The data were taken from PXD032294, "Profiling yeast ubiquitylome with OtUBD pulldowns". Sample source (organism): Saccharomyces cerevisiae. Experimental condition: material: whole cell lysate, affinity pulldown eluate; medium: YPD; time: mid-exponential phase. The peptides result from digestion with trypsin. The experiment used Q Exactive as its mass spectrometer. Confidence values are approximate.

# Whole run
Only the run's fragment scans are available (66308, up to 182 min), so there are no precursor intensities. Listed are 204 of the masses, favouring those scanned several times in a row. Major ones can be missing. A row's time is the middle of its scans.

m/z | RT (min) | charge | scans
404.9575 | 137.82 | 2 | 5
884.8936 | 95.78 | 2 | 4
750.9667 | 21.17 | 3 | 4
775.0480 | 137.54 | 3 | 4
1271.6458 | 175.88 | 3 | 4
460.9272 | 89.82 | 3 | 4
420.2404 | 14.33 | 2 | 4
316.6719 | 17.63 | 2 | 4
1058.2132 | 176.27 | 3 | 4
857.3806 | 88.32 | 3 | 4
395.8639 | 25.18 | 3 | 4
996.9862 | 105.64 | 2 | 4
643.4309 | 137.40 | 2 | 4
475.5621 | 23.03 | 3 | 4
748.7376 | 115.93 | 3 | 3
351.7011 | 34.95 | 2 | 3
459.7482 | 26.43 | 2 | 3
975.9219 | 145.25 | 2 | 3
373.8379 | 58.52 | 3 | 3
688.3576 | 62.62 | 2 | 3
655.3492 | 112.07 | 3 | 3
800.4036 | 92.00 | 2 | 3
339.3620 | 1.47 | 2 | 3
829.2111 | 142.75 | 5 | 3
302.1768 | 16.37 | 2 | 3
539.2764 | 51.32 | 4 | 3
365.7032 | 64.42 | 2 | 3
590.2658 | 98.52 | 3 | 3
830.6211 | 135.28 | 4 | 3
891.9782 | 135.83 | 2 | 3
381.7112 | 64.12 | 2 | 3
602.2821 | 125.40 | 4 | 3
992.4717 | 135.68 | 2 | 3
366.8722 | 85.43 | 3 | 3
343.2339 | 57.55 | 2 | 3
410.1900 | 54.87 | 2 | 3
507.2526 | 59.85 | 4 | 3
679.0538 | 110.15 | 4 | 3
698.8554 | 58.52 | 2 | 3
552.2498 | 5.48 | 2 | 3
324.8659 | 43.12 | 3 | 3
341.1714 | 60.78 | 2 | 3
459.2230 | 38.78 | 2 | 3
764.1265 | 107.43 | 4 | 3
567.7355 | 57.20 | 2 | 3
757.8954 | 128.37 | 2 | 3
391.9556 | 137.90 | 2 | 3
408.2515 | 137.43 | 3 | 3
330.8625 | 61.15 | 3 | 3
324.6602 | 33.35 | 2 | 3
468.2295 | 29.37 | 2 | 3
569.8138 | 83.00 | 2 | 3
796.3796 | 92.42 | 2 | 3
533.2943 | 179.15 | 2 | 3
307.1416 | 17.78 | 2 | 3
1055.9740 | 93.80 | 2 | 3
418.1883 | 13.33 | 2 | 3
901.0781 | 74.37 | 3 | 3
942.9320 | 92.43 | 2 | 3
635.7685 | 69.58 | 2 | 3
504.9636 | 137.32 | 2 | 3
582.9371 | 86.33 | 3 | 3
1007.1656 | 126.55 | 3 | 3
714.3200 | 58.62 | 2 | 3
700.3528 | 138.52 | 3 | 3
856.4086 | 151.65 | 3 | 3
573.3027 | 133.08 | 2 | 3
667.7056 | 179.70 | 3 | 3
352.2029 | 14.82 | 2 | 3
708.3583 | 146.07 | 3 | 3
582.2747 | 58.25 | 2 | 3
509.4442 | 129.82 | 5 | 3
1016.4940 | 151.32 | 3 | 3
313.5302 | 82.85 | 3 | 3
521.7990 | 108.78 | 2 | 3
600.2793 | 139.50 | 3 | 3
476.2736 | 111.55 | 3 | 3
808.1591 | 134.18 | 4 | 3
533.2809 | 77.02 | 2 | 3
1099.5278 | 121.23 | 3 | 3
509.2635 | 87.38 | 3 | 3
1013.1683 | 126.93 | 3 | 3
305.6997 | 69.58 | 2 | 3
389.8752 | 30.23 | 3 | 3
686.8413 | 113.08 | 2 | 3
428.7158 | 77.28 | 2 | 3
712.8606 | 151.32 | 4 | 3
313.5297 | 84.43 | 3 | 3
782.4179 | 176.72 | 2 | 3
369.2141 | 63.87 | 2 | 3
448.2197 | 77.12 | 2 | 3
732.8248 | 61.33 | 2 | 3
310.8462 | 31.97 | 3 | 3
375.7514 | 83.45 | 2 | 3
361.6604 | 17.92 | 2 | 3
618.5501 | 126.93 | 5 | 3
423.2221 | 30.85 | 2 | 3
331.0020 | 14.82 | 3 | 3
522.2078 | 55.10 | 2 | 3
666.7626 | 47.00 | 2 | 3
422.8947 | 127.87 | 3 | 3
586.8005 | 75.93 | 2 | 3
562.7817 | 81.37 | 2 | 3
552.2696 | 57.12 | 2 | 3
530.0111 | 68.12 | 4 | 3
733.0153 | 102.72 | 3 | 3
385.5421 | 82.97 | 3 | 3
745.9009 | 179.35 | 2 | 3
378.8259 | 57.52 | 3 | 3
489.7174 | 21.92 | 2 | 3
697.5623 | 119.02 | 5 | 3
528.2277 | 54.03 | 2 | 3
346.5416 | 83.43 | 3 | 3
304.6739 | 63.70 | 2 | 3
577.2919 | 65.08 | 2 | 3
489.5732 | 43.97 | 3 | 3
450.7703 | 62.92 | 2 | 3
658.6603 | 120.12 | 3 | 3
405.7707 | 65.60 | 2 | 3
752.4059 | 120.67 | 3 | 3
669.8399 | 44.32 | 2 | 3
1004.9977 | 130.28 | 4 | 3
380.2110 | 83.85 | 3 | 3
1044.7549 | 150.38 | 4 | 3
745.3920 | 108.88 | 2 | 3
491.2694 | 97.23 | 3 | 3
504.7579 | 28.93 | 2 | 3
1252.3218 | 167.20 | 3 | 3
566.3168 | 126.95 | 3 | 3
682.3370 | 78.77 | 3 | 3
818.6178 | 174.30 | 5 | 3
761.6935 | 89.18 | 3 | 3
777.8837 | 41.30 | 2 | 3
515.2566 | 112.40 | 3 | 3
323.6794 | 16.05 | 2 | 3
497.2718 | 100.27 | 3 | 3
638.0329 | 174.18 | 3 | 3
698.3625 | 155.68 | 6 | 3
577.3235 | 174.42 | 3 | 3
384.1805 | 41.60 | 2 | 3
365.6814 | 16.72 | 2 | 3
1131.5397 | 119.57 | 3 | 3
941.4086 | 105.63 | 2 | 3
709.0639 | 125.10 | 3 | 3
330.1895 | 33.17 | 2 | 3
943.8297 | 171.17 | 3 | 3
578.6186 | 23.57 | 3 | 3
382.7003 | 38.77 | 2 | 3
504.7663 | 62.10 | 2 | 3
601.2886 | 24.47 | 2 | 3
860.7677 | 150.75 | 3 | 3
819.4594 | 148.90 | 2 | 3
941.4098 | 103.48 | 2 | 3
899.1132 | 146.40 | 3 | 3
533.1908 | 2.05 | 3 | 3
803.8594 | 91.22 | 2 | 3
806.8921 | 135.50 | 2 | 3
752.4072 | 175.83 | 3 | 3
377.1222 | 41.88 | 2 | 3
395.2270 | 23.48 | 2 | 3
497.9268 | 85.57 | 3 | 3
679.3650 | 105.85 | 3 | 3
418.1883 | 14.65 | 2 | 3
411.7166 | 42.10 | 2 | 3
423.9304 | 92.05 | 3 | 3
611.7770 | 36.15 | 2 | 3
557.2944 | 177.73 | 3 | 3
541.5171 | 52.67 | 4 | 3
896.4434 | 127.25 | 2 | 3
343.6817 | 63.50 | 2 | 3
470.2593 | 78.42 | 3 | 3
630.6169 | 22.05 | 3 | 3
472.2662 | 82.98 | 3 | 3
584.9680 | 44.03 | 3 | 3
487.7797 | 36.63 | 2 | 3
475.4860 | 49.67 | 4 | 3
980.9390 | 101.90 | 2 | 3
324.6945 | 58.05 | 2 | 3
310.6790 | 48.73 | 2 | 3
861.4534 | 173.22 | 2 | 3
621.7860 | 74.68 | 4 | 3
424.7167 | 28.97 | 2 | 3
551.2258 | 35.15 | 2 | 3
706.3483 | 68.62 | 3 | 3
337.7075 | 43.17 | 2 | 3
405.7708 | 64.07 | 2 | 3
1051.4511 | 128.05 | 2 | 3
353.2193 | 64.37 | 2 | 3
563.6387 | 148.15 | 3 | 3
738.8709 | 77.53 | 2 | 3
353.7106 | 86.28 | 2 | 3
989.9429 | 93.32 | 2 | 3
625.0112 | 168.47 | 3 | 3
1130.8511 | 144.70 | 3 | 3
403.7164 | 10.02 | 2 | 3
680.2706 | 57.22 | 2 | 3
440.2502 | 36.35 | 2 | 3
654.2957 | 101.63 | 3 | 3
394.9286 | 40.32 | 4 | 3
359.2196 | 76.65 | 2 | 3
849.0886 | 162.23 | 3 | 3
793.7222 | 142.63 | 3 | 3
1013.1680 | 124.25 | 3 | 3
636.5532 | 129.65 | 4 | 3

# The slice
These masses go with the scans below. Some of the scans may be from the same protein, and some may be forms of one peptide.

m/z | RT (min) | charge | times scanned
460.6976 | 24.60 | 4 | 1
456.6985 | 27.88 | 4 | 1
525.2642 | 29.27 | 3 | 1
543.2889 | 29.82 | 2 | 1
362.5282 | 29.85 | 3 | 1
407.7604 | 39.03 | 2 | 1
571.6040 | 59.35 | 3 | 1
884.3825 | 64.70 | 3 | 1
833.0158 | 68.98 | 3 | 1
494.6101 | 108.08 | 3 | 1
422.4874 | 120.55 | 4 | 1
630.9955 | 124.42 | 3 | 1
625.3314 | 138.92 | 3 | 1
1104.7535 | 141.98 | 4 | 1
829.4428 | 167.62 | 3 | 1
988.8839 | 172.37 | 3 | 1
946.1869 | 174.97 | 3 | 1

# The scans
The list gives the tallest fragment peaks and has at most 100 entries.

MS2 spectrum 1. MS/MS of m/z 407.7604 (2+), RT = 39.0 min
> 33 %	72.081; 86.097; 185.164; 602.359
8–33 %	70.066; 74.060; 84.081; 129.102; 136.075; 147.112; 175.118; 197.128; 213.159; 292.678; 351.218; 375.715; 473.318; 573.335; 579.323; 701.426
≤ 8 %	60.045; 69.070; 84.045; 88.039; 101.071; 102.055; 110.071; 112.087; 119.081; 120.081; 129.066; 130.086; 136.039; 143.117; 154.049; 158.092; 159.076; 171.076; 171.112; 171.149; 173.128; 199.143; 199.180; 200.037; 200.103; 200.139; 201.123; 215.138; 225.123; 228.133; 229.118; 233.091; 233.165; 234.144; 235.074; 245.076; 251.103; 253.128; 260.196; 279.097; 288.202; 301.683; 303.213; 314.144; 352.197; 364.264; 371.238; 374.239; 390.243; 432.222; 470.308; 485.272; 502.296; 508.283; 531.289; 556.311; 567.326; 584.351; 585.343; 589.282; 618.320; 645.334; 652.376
Fragment annotation:
m/z 175.118: y1 +R
m/z 303.213: y2 +K
m/z 473.318: y4 +GL
m/z 602.359: y5 +E
m/z 301.683: y5^2+
m/z 701.426: y6 +V
m/z 351.218: y6^2+
m/z 213.159: b2 +LV
m/z 158.092: y1-NH3
m/z 584.351: y5-H2O
m/z 292.678: y5-H2O^2+
m/z 185.164: a2
m/z 143.117: GL-CO internal
m/z 171.112: GL internal
m/z 201.123: VE-CO internal
m/z 229.118: VE internal
m/z 72.081: imm. V
m/z 84.045: imm. E-H2O
m/z 84.081: imm. K-NH3
m/z 86.097: imm. L/I
m/z 102.055: imm. E
m/z 112.087: imm. R-NH3
Matches:
  LVEGLKR (98%)

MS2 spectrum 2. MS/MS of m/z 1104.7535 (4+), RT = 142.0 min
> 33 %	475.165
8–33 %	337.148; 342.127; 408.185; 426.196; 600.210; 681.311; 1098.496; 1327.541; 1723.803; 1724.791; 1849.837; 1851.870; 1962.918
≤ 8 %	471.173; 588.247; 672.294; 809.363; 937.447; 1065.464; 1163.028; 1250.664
Fragment annotation:
m/z 475.165: y4
m/z 588.247: y5 +I
m/z 1098.496: y9
m/z 1724.791: y16
m/z 426.196: b4
m/z 681.311: b7 +PSA
m/z 809.363: b8 +Q
m/z 937.447: b9 +Q
m/z 337.148: b3-H2O
m/z 408.185: b4-H2O
m/z 342.127: PDE internal
m/z 600.210: PDEEE internal
Matches:
  EQPAPSAQQQENEDEALIIPDEEEPTATGAQPHLYIPDED picked at isotope +1 (50%)
  EQPAPSAQQQEN[+0.9840]EDEALIIPDEEEPTATGAQPHLYIPDED (5%)
A deamidated peptide is hard to tell from a heavier isotope of the unmodified one.

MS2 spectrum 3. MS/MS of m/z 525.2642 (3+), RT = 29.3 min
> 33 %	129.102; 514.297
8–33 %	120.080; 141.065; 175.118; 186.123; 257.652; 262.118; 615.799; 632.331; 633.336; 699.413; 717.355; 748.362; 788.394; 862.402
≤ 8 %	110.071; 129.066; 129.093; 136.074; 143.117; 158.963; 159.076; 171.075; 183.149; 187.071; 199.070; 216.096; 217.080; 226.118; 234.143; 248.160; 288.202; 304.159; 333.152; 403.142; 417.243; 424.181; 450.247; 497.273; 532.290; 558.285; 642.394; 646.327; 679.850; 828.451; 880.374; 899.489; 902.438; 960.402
Fragment annotation:
m/z 175.118: y1 +R
m/z 304.159: y2 +E
m/z 417.243: y3 +L
m/z 514.297: y4 +P
m/z 257.652: y4^2+
m/z 642.394: y5 +K
m/z 699.413: y6 +G
m/z 828.451: y7 +E
m/z 899.489: y8 +A
m/z 450.247: y8^2+
m/z 558.285: y10^2+ +TD
m/z 615.799: y11^2+ +D
m/z 679.850: y12^2+ +K
m/z 216.096: b2 +TN
m/z 497.273: y4-NH3
m/z 199.070: b2-NH3
m/z 159.076: DA-CO internal
m/z 186.123: GK internal
m/z 187.071: DA internal
m/z 217.080: DT internal
m/z 403.142: DTDA internal
Matches:
  TNKDTDAEGKPLER (99%)

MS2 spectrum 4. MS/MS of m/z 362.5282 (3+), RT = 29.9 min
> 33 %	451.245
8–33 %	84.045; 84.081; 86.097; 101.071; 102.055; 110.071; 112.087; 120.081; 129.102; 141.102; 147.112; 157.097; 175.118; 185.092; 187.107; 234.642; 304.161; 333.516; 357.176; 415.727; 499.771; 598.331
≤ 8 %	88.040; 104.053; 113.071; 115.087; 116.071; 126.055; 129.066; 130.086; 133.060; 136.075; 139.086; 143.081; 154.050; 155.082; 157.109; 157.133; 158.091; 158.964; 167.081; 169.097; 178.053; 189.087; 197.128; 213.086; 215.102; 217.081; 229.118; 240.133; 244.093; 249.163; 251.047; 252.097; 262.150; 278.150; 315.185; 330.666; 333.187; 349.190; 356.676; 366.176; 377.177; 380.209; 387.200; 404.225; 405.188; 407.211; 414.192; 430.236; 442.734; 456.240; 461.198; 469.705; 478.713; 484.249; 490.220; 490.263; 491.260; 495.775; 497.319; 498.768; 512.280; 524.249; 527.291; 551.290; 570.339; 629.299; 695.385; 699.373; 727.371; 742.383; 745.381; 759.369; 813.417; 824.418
Fragment annotation:
m/z 175.118: y1 +R
m/z 304.161: y2 +E
m/z 490.220: y4 +GE
m/z 380.209: y6^2+ +IR
m/z 415.727: y7^2+ +A
m/z 451.245: y8^2+ +A
m/z 499.771: y9^2+ +P
m/z 333.516: y9^3+
m/z 185.092: b2 +SP
m/z 157.109: y1-H2O
m/z 158.091: y1-NH3
m/z 629.299: y5-NH3
m/z 742.383: y6-NH3
m/z 813.417: y7-NH3
m/z 407.211: y7-NH3^2+
m/z 442.734: y8-NH3^2+
m/z 491.260: y9-NH3^2+
m/z 167.081: b2-H2O
m/z 157.097: a2
m/z 115.087: AA-CO internal
m/z 141.102: PA-CO internal
m/z 143.081: AA internal
m/z 169.097: PA internal
m/z 240.133: PAA internal
m/z 84.045: imm. E-H2O
m/z 86.097: imm. L/I
m/z 102.055: imm. E
m/z 112.087: imm. R-NH3
Matches:
  SPAAIRGEER (99%)

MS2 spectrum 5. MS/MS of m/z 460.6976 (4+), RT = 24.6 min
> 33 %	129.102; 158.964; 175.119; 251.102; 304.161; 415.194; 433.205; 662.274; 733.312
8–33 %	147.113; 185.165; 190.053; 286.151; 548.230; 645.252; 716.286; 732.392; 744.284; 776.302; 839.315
Fragment annotation:
m/z 175.119: y1 +R
m/z 304.161: y2 +E
m/z 433.205: y3 +E
m/z 548.230: y4 +D
m/z 662.274: y5 +N
m/z 733.312: y6 +A
m/z 286.151: y2-H2O
m/z 415.194: y3-H2O
m/z 645.252: y5-NH3
m/z 716.286: y6-NH3
m/z 839.315: b7-H2O
Matches:
  M[+15.9949]NHEQNSHIANDEER (90%)

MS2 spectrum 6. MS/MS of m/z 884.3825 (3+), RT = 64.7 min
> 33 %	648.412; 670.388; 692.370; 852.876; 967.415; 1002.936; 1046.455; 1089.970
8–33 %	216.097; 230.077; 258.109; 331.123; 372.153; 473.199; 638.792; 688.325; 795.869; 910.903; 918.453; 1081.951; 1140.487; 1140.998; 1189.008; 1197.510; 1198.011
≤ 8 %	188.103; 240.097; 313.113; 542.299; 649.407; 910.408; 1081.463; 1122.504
Fragment annotation:
m/z 918.453: y7
m/z 638.792: y10^2+ +END
m/z 688.325: y11^2+ +V
m/z 795.869: y13^2+ +NT
m/z 852.876: y14^2+ +N
m/z 910.408: y15^2+ +D
m/z 967.415: y16^2+ +N
m/z 1002.936: y17^2+ +A
m/z 1046.455: y18^2+ +S
m/z 1089.970: y19^2+ +S
m/z 1140.487: y20^2+ +T
m/z 1197.510: y21^2+ +N
m/z 258.109: b3 +AAD
m/z 372.153: b4 +N
m/z 473.199: b5 +T
m/z 1081.463: y19-NH3^2+
m/z 1189.008: y21-NH3^2+
m/z 240.097: b3-H2O
m/z 188.103: NT-CO internal
m/z 216.097: NT internal
m/z 230.077: DN internal
m/z 313.113: DNT-H2O internal
m/z 331.123: DNT internal
m/z 910.903: y15^2+ isotope
m/z 1140.998: y20^2+ isotope
m/z 1198.011: y21^2+ isotope
Matches:
  AADNTSSANDNNTVENDESAWNRR (99%)

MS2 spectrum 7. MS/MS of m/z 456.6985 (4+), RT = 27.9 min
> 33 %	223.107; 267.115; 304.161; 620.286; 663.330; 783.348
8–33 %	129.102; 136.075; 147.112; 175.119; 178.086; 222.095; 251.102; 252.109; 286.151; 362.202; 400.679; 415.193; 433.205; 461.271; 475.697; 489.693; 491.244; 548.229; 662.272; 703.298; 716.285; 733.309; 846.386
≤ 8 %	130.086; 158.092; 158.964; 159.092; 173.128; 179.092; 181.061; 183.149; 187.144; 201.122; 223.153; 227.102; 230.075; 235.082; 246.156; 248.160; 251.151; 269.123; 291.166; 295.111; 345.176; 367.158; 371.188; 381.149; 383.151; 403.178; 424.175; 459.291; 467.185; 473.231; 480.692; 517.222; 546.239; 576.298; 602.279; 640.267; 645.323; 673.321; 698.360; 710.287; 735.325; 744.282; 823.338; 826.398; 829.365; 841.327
Compared with scan 5, this peptide measures about 16.00 Da lighter. Recurring here: that scan's y1, y2, y3, y4, y5 and y6.
Fragment annotation:
m/z 175.119: y1 +R
m/z 304.161: y2 +E
m/z 433.205: y3 +E
m/z 548.229: y4 +D
m/z 662.272: y5 +N
m/z 733.309: y6 +A
m/z 367.158: y6^2+
m/z 846.386: y7 +I
m/z 383.151: b3 +MNH
m/z 841.327: b7
m/z 489.693: b8^2+ +H
m/z 546.239: b9^2+ +I
m/z 158.092: y1-NH3
m/z 286.151: y2-H2O
m/z 415.193: y3-H2O
m/z 716.285: y6-NH3
m/z 829.365: y7-NH3
m/z 480.692: b8-H2O^2+
m/z 381.149: NHE internal
Matches:
  MNHEQNSHIANDEER (99%)

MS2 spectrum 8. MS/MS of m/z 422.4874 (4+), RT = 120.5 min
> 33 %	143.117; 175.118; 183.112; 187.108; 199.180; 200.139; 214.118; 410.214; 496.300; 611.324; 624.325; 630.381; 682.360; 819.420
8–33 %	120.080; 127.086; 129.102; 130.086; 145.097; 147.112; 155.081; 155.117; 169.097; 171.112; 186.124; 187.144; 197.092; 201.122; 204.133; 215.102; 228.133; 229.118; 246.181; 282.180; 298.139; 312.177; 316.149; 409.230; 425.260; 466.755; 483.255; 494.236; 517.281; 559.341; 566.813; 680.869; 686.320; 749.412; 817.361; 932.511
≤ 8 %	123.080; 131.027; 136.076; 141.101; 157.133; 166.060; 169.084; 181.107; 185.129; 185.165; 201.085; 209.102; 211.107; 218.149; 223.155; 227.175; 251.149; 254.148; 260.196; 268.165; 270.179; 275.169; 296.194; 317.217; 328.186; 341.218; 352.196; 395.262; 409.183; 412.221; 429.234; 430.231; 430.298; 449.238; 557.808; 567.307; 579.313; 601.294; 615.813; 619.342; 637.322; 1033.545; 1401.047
Fragment annotation:
m/z 175.118: y1 +R
m/z 312.177: y2 +H
m/z 425.260: y3 +I
m/z 496.300: y4 +A
m/z 611.324: y5 +D
m/z 682.360: y6 +A
m/z 819.420: y7 +H
m/z 410.214: y7^2+
m/z 932.511: y8 +L
m/z 466.755: y8^2+
m/z 1033.545: y9 +T
m/z 517.281: y9^2+
m/z 566.813: y10^2+ +V
m/z 624.325: y11^2+ +D
m/z 680.869: y12^2+ +L
m/z 214.118: b2 +VN
m/z 557.808: y10-H2O^2+
m/z 615.813: y11-NH3^2+
m/z 197.092: b2-NH3
m/z 186.124: a2
m/z 157.133: AI-CO internal
m/z 181.107: HA-CO internal
m/z 183.112: VT-H2O internal
m/z 185.129: AI internal
m/z 187.108: DV-CO internal
m/z 199.180: IL-CO internal
m/z 200.139: NI-CO internal
m/z 201.122: VT internal
m/z 209.102: HA internal
m/z 215.102: DV internal
m/z 223.155: LH-CO internal
m/z 227.175: IL internal
m/z 228.133: NI internal
m/z 229.118: LD internal
m/z 251.149: LH internal
m/z 298.139: DVT-H2O internal
m/z 316.149: DVT internal
m/z 328.186: LDV internal
m/z 341.218: NIL internal
m/z 352.196: TLH internal
m/z 429.234: LDVT internal
Matches:
  VNILDVTLHADAIHR (99%)

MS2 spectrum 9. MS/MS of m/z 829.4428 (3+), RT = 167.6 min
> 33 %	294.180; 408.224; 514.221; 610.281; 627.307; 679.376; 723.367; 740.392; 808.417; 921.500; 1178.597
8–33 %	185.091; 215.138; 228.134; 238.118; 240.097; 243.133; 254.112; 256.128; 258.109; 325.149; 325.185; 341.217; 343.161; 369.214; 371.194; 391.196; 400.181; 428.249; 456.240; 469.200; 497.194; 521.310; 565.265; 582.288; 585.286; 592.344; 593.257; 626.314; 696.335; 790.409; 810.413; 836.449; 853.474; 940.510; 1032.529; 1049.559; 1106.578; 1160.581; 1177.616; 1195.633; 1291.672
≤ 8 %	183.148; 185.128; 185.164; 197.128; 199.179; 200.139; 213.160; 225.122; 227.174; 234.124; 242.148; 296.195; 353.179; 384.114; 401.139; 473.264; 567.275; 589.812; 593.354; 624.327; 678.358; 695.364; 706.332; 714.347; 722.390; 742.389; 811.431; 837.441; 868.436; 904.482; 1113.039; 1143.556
Fragment annotation:
m/z 294.180: y2 +FK
m/z 408.224: y3 +N
m/z 521.310: y4 +L
m/z 592.344: y5 +A
m/z 679.376: y6 +S
m/z 808.417: y7 +E
m/z 921.500: y8 +L
m/z 1049.559: y9 +Q
m/z 1178.597: y10 +E
m/z 228.134: b2 +IN
m/z 400.181: b4 +GD
m/z 514.221: b5 +N
m/z 627.307: b6 +I
m/z 740.392: b7 +L
m/z 853.474: b8 +L
m/z 940.510: b9 +S
m/z 1195.633: b12 +PSA
m/z 391.196: y3-NH3
m/z 790.409: y7-H2O
m/z 904.482: y8-NH3
m/z 1032.529: y9-NH3
m/z 1160.581: y10-H2O
m/z 497.194: b5-NH3
m/z 610.281: b6-NH3
m/z 723.367: b7-NH3
m/z 836.449: b8-NH3
m/z 1106.578: b11-H2O
m/z 1177.616: b12-H2O
m/z 200.139: a2
m/z 185.091: SP internal
m/z 185.128: AI internal
m/z 199.179: IL-CO internal
m/z 215.138: IE-CO internal
m/z 225.122: IE-H2O internal
m/z 227.174: IL internal
m/z 238.118: PSA-H2O internal
m/z 240.097: EQ-H2O internal
m/z 242.148: QL internal
m/z 243.133: IE internal
m/z 256.128: PSA internal
m/z 258.109: EQ internal
m/z 341.217: NIL internal
m/z 343.161: DNI internal
m/z 353.179: IEQ-H2O internal
m/z 369.214: PSAI internal
m/z 371.194: IEQ internal
m/z 401.139: NGDN internal
m/z 626.314: PSAIEQ internal
Matches:
  INGDNILLSPSAIEQLESALNFK (99%)

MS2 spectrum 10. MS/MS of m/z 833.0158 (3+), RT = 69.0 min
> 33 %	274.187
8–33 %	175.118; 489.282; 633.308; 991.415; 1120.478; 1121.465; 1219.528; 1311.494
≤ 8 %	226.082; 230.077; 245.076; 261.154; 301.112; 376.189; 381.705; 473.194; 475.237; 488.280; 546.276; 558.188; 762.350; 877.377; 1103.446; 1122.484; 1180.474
Fragment annotation:
m/z 175.118: y1 +R
m/z 475.237: y3 +WN
m/z 546.276: y4 +A
m/z 633.308: y5 +S
m/z 762.350: y6 +E
m/z 877.377: y7 +D
m/z 991.415: y8 +N
m/z 1219.528: y10 +VE
m/z 473.194: b5
m/z 301.112: ADN internal
Matches:
  AADNTSSANDNNTVENDESAWNR picked at isotope +2 (85%)

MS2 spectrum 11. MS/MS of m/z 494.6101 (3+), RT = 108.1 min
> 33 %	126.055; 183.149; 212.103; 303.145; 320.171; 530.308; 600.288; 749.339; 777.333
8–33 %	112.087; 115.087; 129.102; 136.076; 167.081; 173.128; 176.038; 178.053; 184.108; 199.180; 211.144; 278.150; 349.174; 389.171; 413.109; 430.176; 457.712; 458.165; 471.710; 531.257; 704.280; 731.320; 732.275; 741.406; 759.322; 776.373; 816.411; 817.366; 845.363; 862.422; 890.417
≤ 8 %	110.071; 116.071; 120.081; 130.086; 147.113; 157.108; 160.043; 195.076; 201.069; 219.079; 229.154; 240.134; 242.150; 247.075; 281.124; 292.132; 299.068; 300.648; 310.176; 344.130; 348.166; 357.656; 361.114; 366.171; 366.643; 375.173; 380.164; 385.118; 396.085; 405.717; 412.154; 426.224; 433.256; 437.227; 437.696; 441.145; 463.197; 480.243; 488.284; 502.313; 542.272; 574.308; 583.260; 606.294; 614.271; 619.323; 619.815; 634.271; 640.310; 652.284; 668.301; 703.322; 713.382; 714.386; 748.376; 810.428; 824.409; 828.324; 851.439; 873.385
Fragment annotation:
m/z 147.113: y1 +K
m/z 310.176: y2 +Y
m/z 714.386: y5 +YQI
m/z 851.439: y6 +H
m/z 426.224: y6^2+
m/z 129.102: y1-H2O
m/z 130.086: y1-NH3
m/z 619.815: y9-NH3^2+
m/z 199.180: a2
m/z 741.406: precursor^2+
m/z 110.071: imm. H
m/z 136.076: imm. Y
Matches:
  LLQYIHYQIYK (90%)

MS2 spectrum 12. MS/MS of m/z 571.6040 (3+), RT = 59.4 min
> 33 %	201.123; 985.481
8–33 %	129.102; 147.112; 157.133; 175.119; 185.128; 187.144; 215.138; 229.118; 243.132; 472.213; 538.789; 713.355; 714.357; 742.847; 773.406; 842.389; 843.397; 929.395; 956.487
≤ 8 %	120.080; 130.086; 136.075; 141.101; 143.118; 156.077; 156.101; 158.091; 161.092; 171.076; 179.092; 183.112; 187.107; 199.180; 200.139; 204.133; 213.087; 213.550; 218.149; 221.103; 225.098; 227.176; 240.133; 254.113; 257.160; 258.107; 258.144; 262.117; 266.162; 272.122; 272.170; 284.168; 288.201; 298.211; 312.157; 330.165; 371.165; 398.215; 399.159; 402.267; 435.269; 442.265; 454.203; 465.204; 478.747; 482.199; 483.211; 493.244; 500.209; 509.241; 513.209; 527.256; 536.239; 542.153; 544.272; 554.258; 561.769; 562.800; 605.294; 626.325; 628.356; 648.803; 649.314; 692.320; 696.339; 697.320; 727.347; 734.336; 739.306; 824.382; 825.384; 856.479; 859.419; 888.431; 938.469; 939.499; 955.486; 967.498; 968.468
Fragment annotation:
m/z 175.119: y1 +R
m/z 288.201: y2 +I
m/z 435.269: y3 +F
m/z 773.406: y6 +SNH
m/z 888.431: y7 +D
m/z 985.481: y8 +P
m/z 493.244: y8^2+
m/z 561.769: y9^2+ +H
m/z 605.294: y10^2+ +S
m/z 648.803: y11^2+ +S
m/z 692.320: y12^2+ +S
m/z 742.847: y13^2+ +T
m/z 229.118: b2 +DI
m/z 330.165: b3 +T
m/z 825.384: b8
m/z 158.091: y1-NH3
m/z 968.468: y8-NH3
m/z 734.336: y13-NH3^2+
m/z 312.157: b3-H2O
m/z 201.123: a2
m/z 398.215: HFI internal
m/z 399.159: SSSH internal
m/z 120.080: imm. F
Matches:
  DITSSSHPDSNHFIR (99%)

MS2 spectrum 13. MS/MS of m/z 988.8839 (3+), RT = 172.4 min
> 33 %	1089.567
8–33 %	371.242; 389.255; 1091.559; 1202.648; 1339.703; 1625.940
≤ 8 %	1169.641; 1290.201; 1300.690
Fragment annotation:
m/z 1089.567: y10
m/z 1202.648: y11 +L
m/z 1339.703: y12 +H
m/z 389.255: b3 +KFL
m/z 1169.641: b11
m/z 1300.690: b12 +M
m/z 1625.940: b15 +IVL
m/z 371.242: b3-H2O
Matches:
  KFLPAADALLEMIVLHLPSPVTAQAYR (60%)

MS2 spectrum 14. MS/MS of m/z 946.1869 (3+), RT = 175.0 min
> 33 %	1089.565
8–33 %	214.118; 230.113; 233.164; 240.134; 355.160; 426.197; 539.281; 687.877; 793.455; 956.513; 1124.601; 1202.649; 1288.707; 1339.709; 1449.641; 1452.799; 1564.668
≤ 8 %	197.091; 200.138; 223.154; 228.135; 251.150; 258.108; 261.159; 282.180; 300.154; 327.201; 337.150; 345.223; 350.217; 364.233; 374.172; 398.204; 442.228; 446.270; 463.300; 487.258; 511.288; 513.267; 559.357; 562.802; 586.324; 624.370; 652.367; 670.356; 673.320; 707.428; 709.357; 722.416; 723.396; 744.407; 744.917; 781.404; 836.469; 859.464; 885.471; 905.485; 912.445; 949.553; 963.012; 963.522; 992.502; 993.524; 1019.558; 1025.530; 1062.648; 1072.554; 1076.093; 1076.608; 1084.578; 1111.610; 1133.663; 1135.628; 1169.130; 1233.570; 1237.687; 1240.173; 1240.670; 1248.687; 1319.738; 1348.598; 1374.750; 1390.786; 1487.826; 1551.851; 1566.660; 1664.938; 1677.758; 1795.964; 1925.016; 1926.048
Fragment annotation:
m/z 709.357: y6
m/z 905.485: y8 +PV
m/z 992.502: y9 +S
m/z 1089.565: y10 +P
m/z 1202.649: y11 +L
m/z 1339.709: y12 +H
m/z 670.356: y12^2+
m/z 1452.799: y13 +L
m/z 1551.851: y14 +V
m/z 1664.938: y15 +I
m/z 1795.964: y16 +M
m/z 1925.016: y17 +E
m/z 963.012: y17^2+
m/z 1019.558: y18^2+ +L
m/z 1076.093: y19^2+ +L
m/z 1111.610: y20^2+ +A
m/z 1169.130: y21^2+ +D
m/z 1240.173: y23^2+ +AA
m/z 1288.707: y24^2+ +P
m/z 859.464: y24^3+
m/z 261.159: b2 +FL
m/z 1072.554: y10-NH3
m/z 233.164: a2
m/z 223.154: LH-CO internal
m/z 240.134: PAA internal
m/z 251.150: LH internal
m/z 258.108: AAD internal
m/z 282.180: LPA internal
m/z 300.154: DAL internal
m/z 350.217: VLH internal
m/z 355.160: PAAD internal
m/z 364.233: LHL internal
m/z 374.172: LEM internal
m/z 426.197: PAADA internal
m/z 463.300: IVLH internal
m/z 487.258: LLEM internal
m/z 539.281: PAADAL internal
m/z 1240.670: y23^2+ isotope
Matches:
  FLPAADALLEMIVLHLPSPVTAQAYR (99%)

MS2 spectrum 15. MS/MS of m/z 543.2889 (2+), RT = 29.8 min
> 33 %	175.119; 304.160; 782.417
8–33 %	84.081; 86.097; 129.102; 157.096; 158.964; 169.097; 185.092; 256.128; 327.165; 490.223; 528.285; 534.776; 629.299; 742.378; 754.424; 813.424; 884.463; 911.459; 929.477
Same neutral mass as scan 4, in a different charge state and at about the same time. Recurring here: that scan's b2, y1, y2 and y4.
Fragment annotation:
m/z 175.119: y1 +R
m/z 304.160: y2 +E
m/z 490.223: y4 +GE
m/z 185.092: b2 +SP
m/z 256.128: b3 +A
m/z 327.165: b4 +A
m/z 782.417: b8
m/z 911.459: b9 +E
m/z 629.299: y5-NH3
m/z 742.378: y6-NH3
m/z 813.424: y7-NH3
m/z 884.463: y8-NH3
m/z 157.096: a2
m/z 754.424: a8
m/z 534.776: precursor-NH3^2+
m/z 169.097: PA internal
m/z 86.097: imm. L/I
Matches:
  SPAAIRGEER (99%)

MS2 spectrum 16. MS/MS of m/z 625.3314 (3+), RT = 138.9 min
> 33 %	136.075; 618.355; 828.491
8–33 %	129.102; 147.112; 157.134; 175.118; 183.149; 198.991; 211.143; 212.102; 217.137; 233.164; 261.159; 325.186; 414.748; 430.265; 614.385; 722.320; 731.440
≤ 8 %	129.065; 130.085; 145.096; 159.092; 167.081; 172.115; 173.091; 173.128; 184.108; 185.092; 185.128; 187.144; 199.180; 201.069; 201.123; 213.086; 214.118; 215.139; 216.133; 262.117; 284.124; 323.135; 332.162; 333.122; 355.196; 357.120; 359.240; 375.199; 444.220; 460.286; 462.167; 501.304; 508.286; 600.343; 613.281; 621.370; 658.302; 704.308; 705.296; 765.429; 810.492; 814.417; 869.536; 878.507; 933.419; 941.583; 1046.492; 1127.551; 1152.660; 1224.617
Fragment annotation:
m/z 175.118: y1 +R
m/z 359.240: y3 +LA
m/z 460.286: y4 +T
m/z 618.355: y6 +GT
m/z 731.440: y7 +I
m/z 828.491: y8 +P
m/z 414.748: y8^2+
m/z 941.583: y9 +L
m/z 1152.660: y11 +PN
m/z 261.159: b2 +IF
m/z 375.199: b3 +N
m/z 722.320: b6 +SME
m/z 933.419: b8 +PN
m/z 1046.492: b9 +L
m/z 600.343: y6-H2O
m/z 810.492: y8-H2O
m/z 444.220: b4-H2O
m/z 704.308: b6-H2O
m/z 705.296: b6-NH3
m/z 233.164: a2
m/z 157.134: LA-CO internal
m/z 183.149: LP-CO internal
m/z 184.108: PN-CO internal
m/z 185.128: LA internal
m/z 187.144: TL-CO internal
m/z 211.143: LP internal
m/z 212.102: PN internal
m/z 215.139: TL internal
m/z 262.117: FN internal
m/z 325.186: PNL internal
m/z 333.122: NSM internal
m/z 462.167: NSME internal
Matches:
  IFNSMEPNLPIGTTLAR (99%)

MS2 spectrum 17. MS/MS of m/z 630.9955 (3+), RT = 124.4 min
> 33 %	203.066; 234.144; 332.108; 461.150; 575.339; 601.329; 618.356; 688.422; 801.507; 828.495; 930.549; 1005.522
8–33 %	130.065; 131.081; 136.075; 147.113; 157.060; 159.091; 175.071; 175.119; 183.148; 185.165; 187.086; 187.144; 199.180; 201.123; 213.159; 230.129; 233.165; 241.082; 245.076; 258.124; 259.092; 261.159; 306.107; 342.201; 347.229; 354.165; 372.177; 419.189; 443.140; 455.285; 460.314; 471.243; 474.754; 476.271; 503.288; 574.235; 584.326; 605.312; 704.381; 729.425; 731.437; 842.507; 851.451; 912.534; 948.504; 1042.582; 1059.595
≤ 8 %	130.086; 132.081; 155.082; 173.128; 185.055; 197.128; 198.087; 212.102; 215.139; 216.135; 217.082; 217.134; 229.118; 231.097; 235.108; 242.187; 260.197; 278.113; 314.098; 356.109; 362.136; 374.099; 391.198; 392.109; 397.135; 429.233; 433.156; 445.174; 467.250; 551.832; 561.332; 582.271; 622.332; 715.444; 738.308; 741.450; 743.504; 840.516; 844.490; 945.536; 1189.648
Fragment annotation:
m/z 175.119: y1 +R
m/z 561.332: y5
m/z 618.356: y6 +G
m/z 731.437: y7 +I
m/z 828.495: y8 +P
m/z 261.159: b2 +IF
m/z 738.308: b6
m/z 601.329: y6-NH3
m/z 233.165: a2
Matches:
  IFNSM[+15.9949]EPNLPIGTTLAR picked at isotope +1 (45%)
  IFNSM[+15.9949]EPN[+0.9840]LPIGTTLAR (20%)
A deamidated peptide is hard to tell from a heavier isotope of the unmodified one.

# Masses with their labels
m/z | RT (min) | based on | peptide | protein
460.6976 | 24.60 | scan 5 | M[+15.9949]NHEQNSHIANDEER | USA1
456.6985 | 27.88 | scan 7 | MNHEQNSHIANDEER | USA1
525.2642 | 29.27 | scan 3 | TNKDTDAEGKPLER | EFT1
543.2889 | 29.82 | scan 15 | SPAAIRGEER | USA1
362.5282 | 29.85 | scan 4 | SPAAIRGEER | USA1
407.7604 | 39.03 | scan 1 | LVEGLKR | EFT1
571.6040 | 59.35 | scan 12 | DITSSSHPDSNHFIR | USA1
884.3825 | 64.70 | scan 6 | AADNTSSANDNNTVENDESAWNRR | USA1
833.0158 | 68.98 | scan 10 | AADNTSSANDNNTVENDESAWNR picked at isotope +2 | USA1
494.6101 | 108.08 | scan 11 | LLQYIHYQIYK | USA1
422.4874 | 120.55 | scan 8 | VNILDVTLHADAIHR | EFT1
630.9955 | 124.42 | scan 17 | IFNSM[+15.9949]EPNLPIGTTLAR picked at isotope +1 (only a guess) | USA1, if the peptide is right
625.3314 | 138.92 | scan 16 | IFNSMEPNLPIGTTLAR | USA1
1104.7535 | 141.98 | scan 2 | EQPAPSAQQQENEDEALIIPDEEEPTATGAQPHLYIPDED picked at isotope +1 (only a guess) | USA1, if the peptide is right
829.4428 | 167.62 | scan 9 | INGDNILLSPSAIEQLESALNFK | USA1
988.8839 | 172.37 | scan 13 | KFLPAADALLEMIVLHLPSPVTAQAYR (uncertain) | EFT1, if the peptide is right
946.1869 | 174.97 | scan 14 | FLPAADALLEMIVLHLPSPVTAQAYR | EFT1

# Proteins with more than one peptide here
- Scans 1, 3, 8 and 14: 4 peptides of Elongation factor 2 (EFT1, P32324). These scans cover residues 258-271, 327-352, 504-510 and 686-700 of its 842 residues. Scan 13 may belong here too.
- Scans 4, 5, 6, 7, 9, 10, 11, 12, 15 and 16: 8 peptides of U1 SNP1-associating protein 1 (USA1, Q03714). These scans cover residues 39-49, 94-108, 149-165, 246-260, 387-396, 461-483 and 502-525 of its 838 residues. Scans 2 and 17 may belong here too.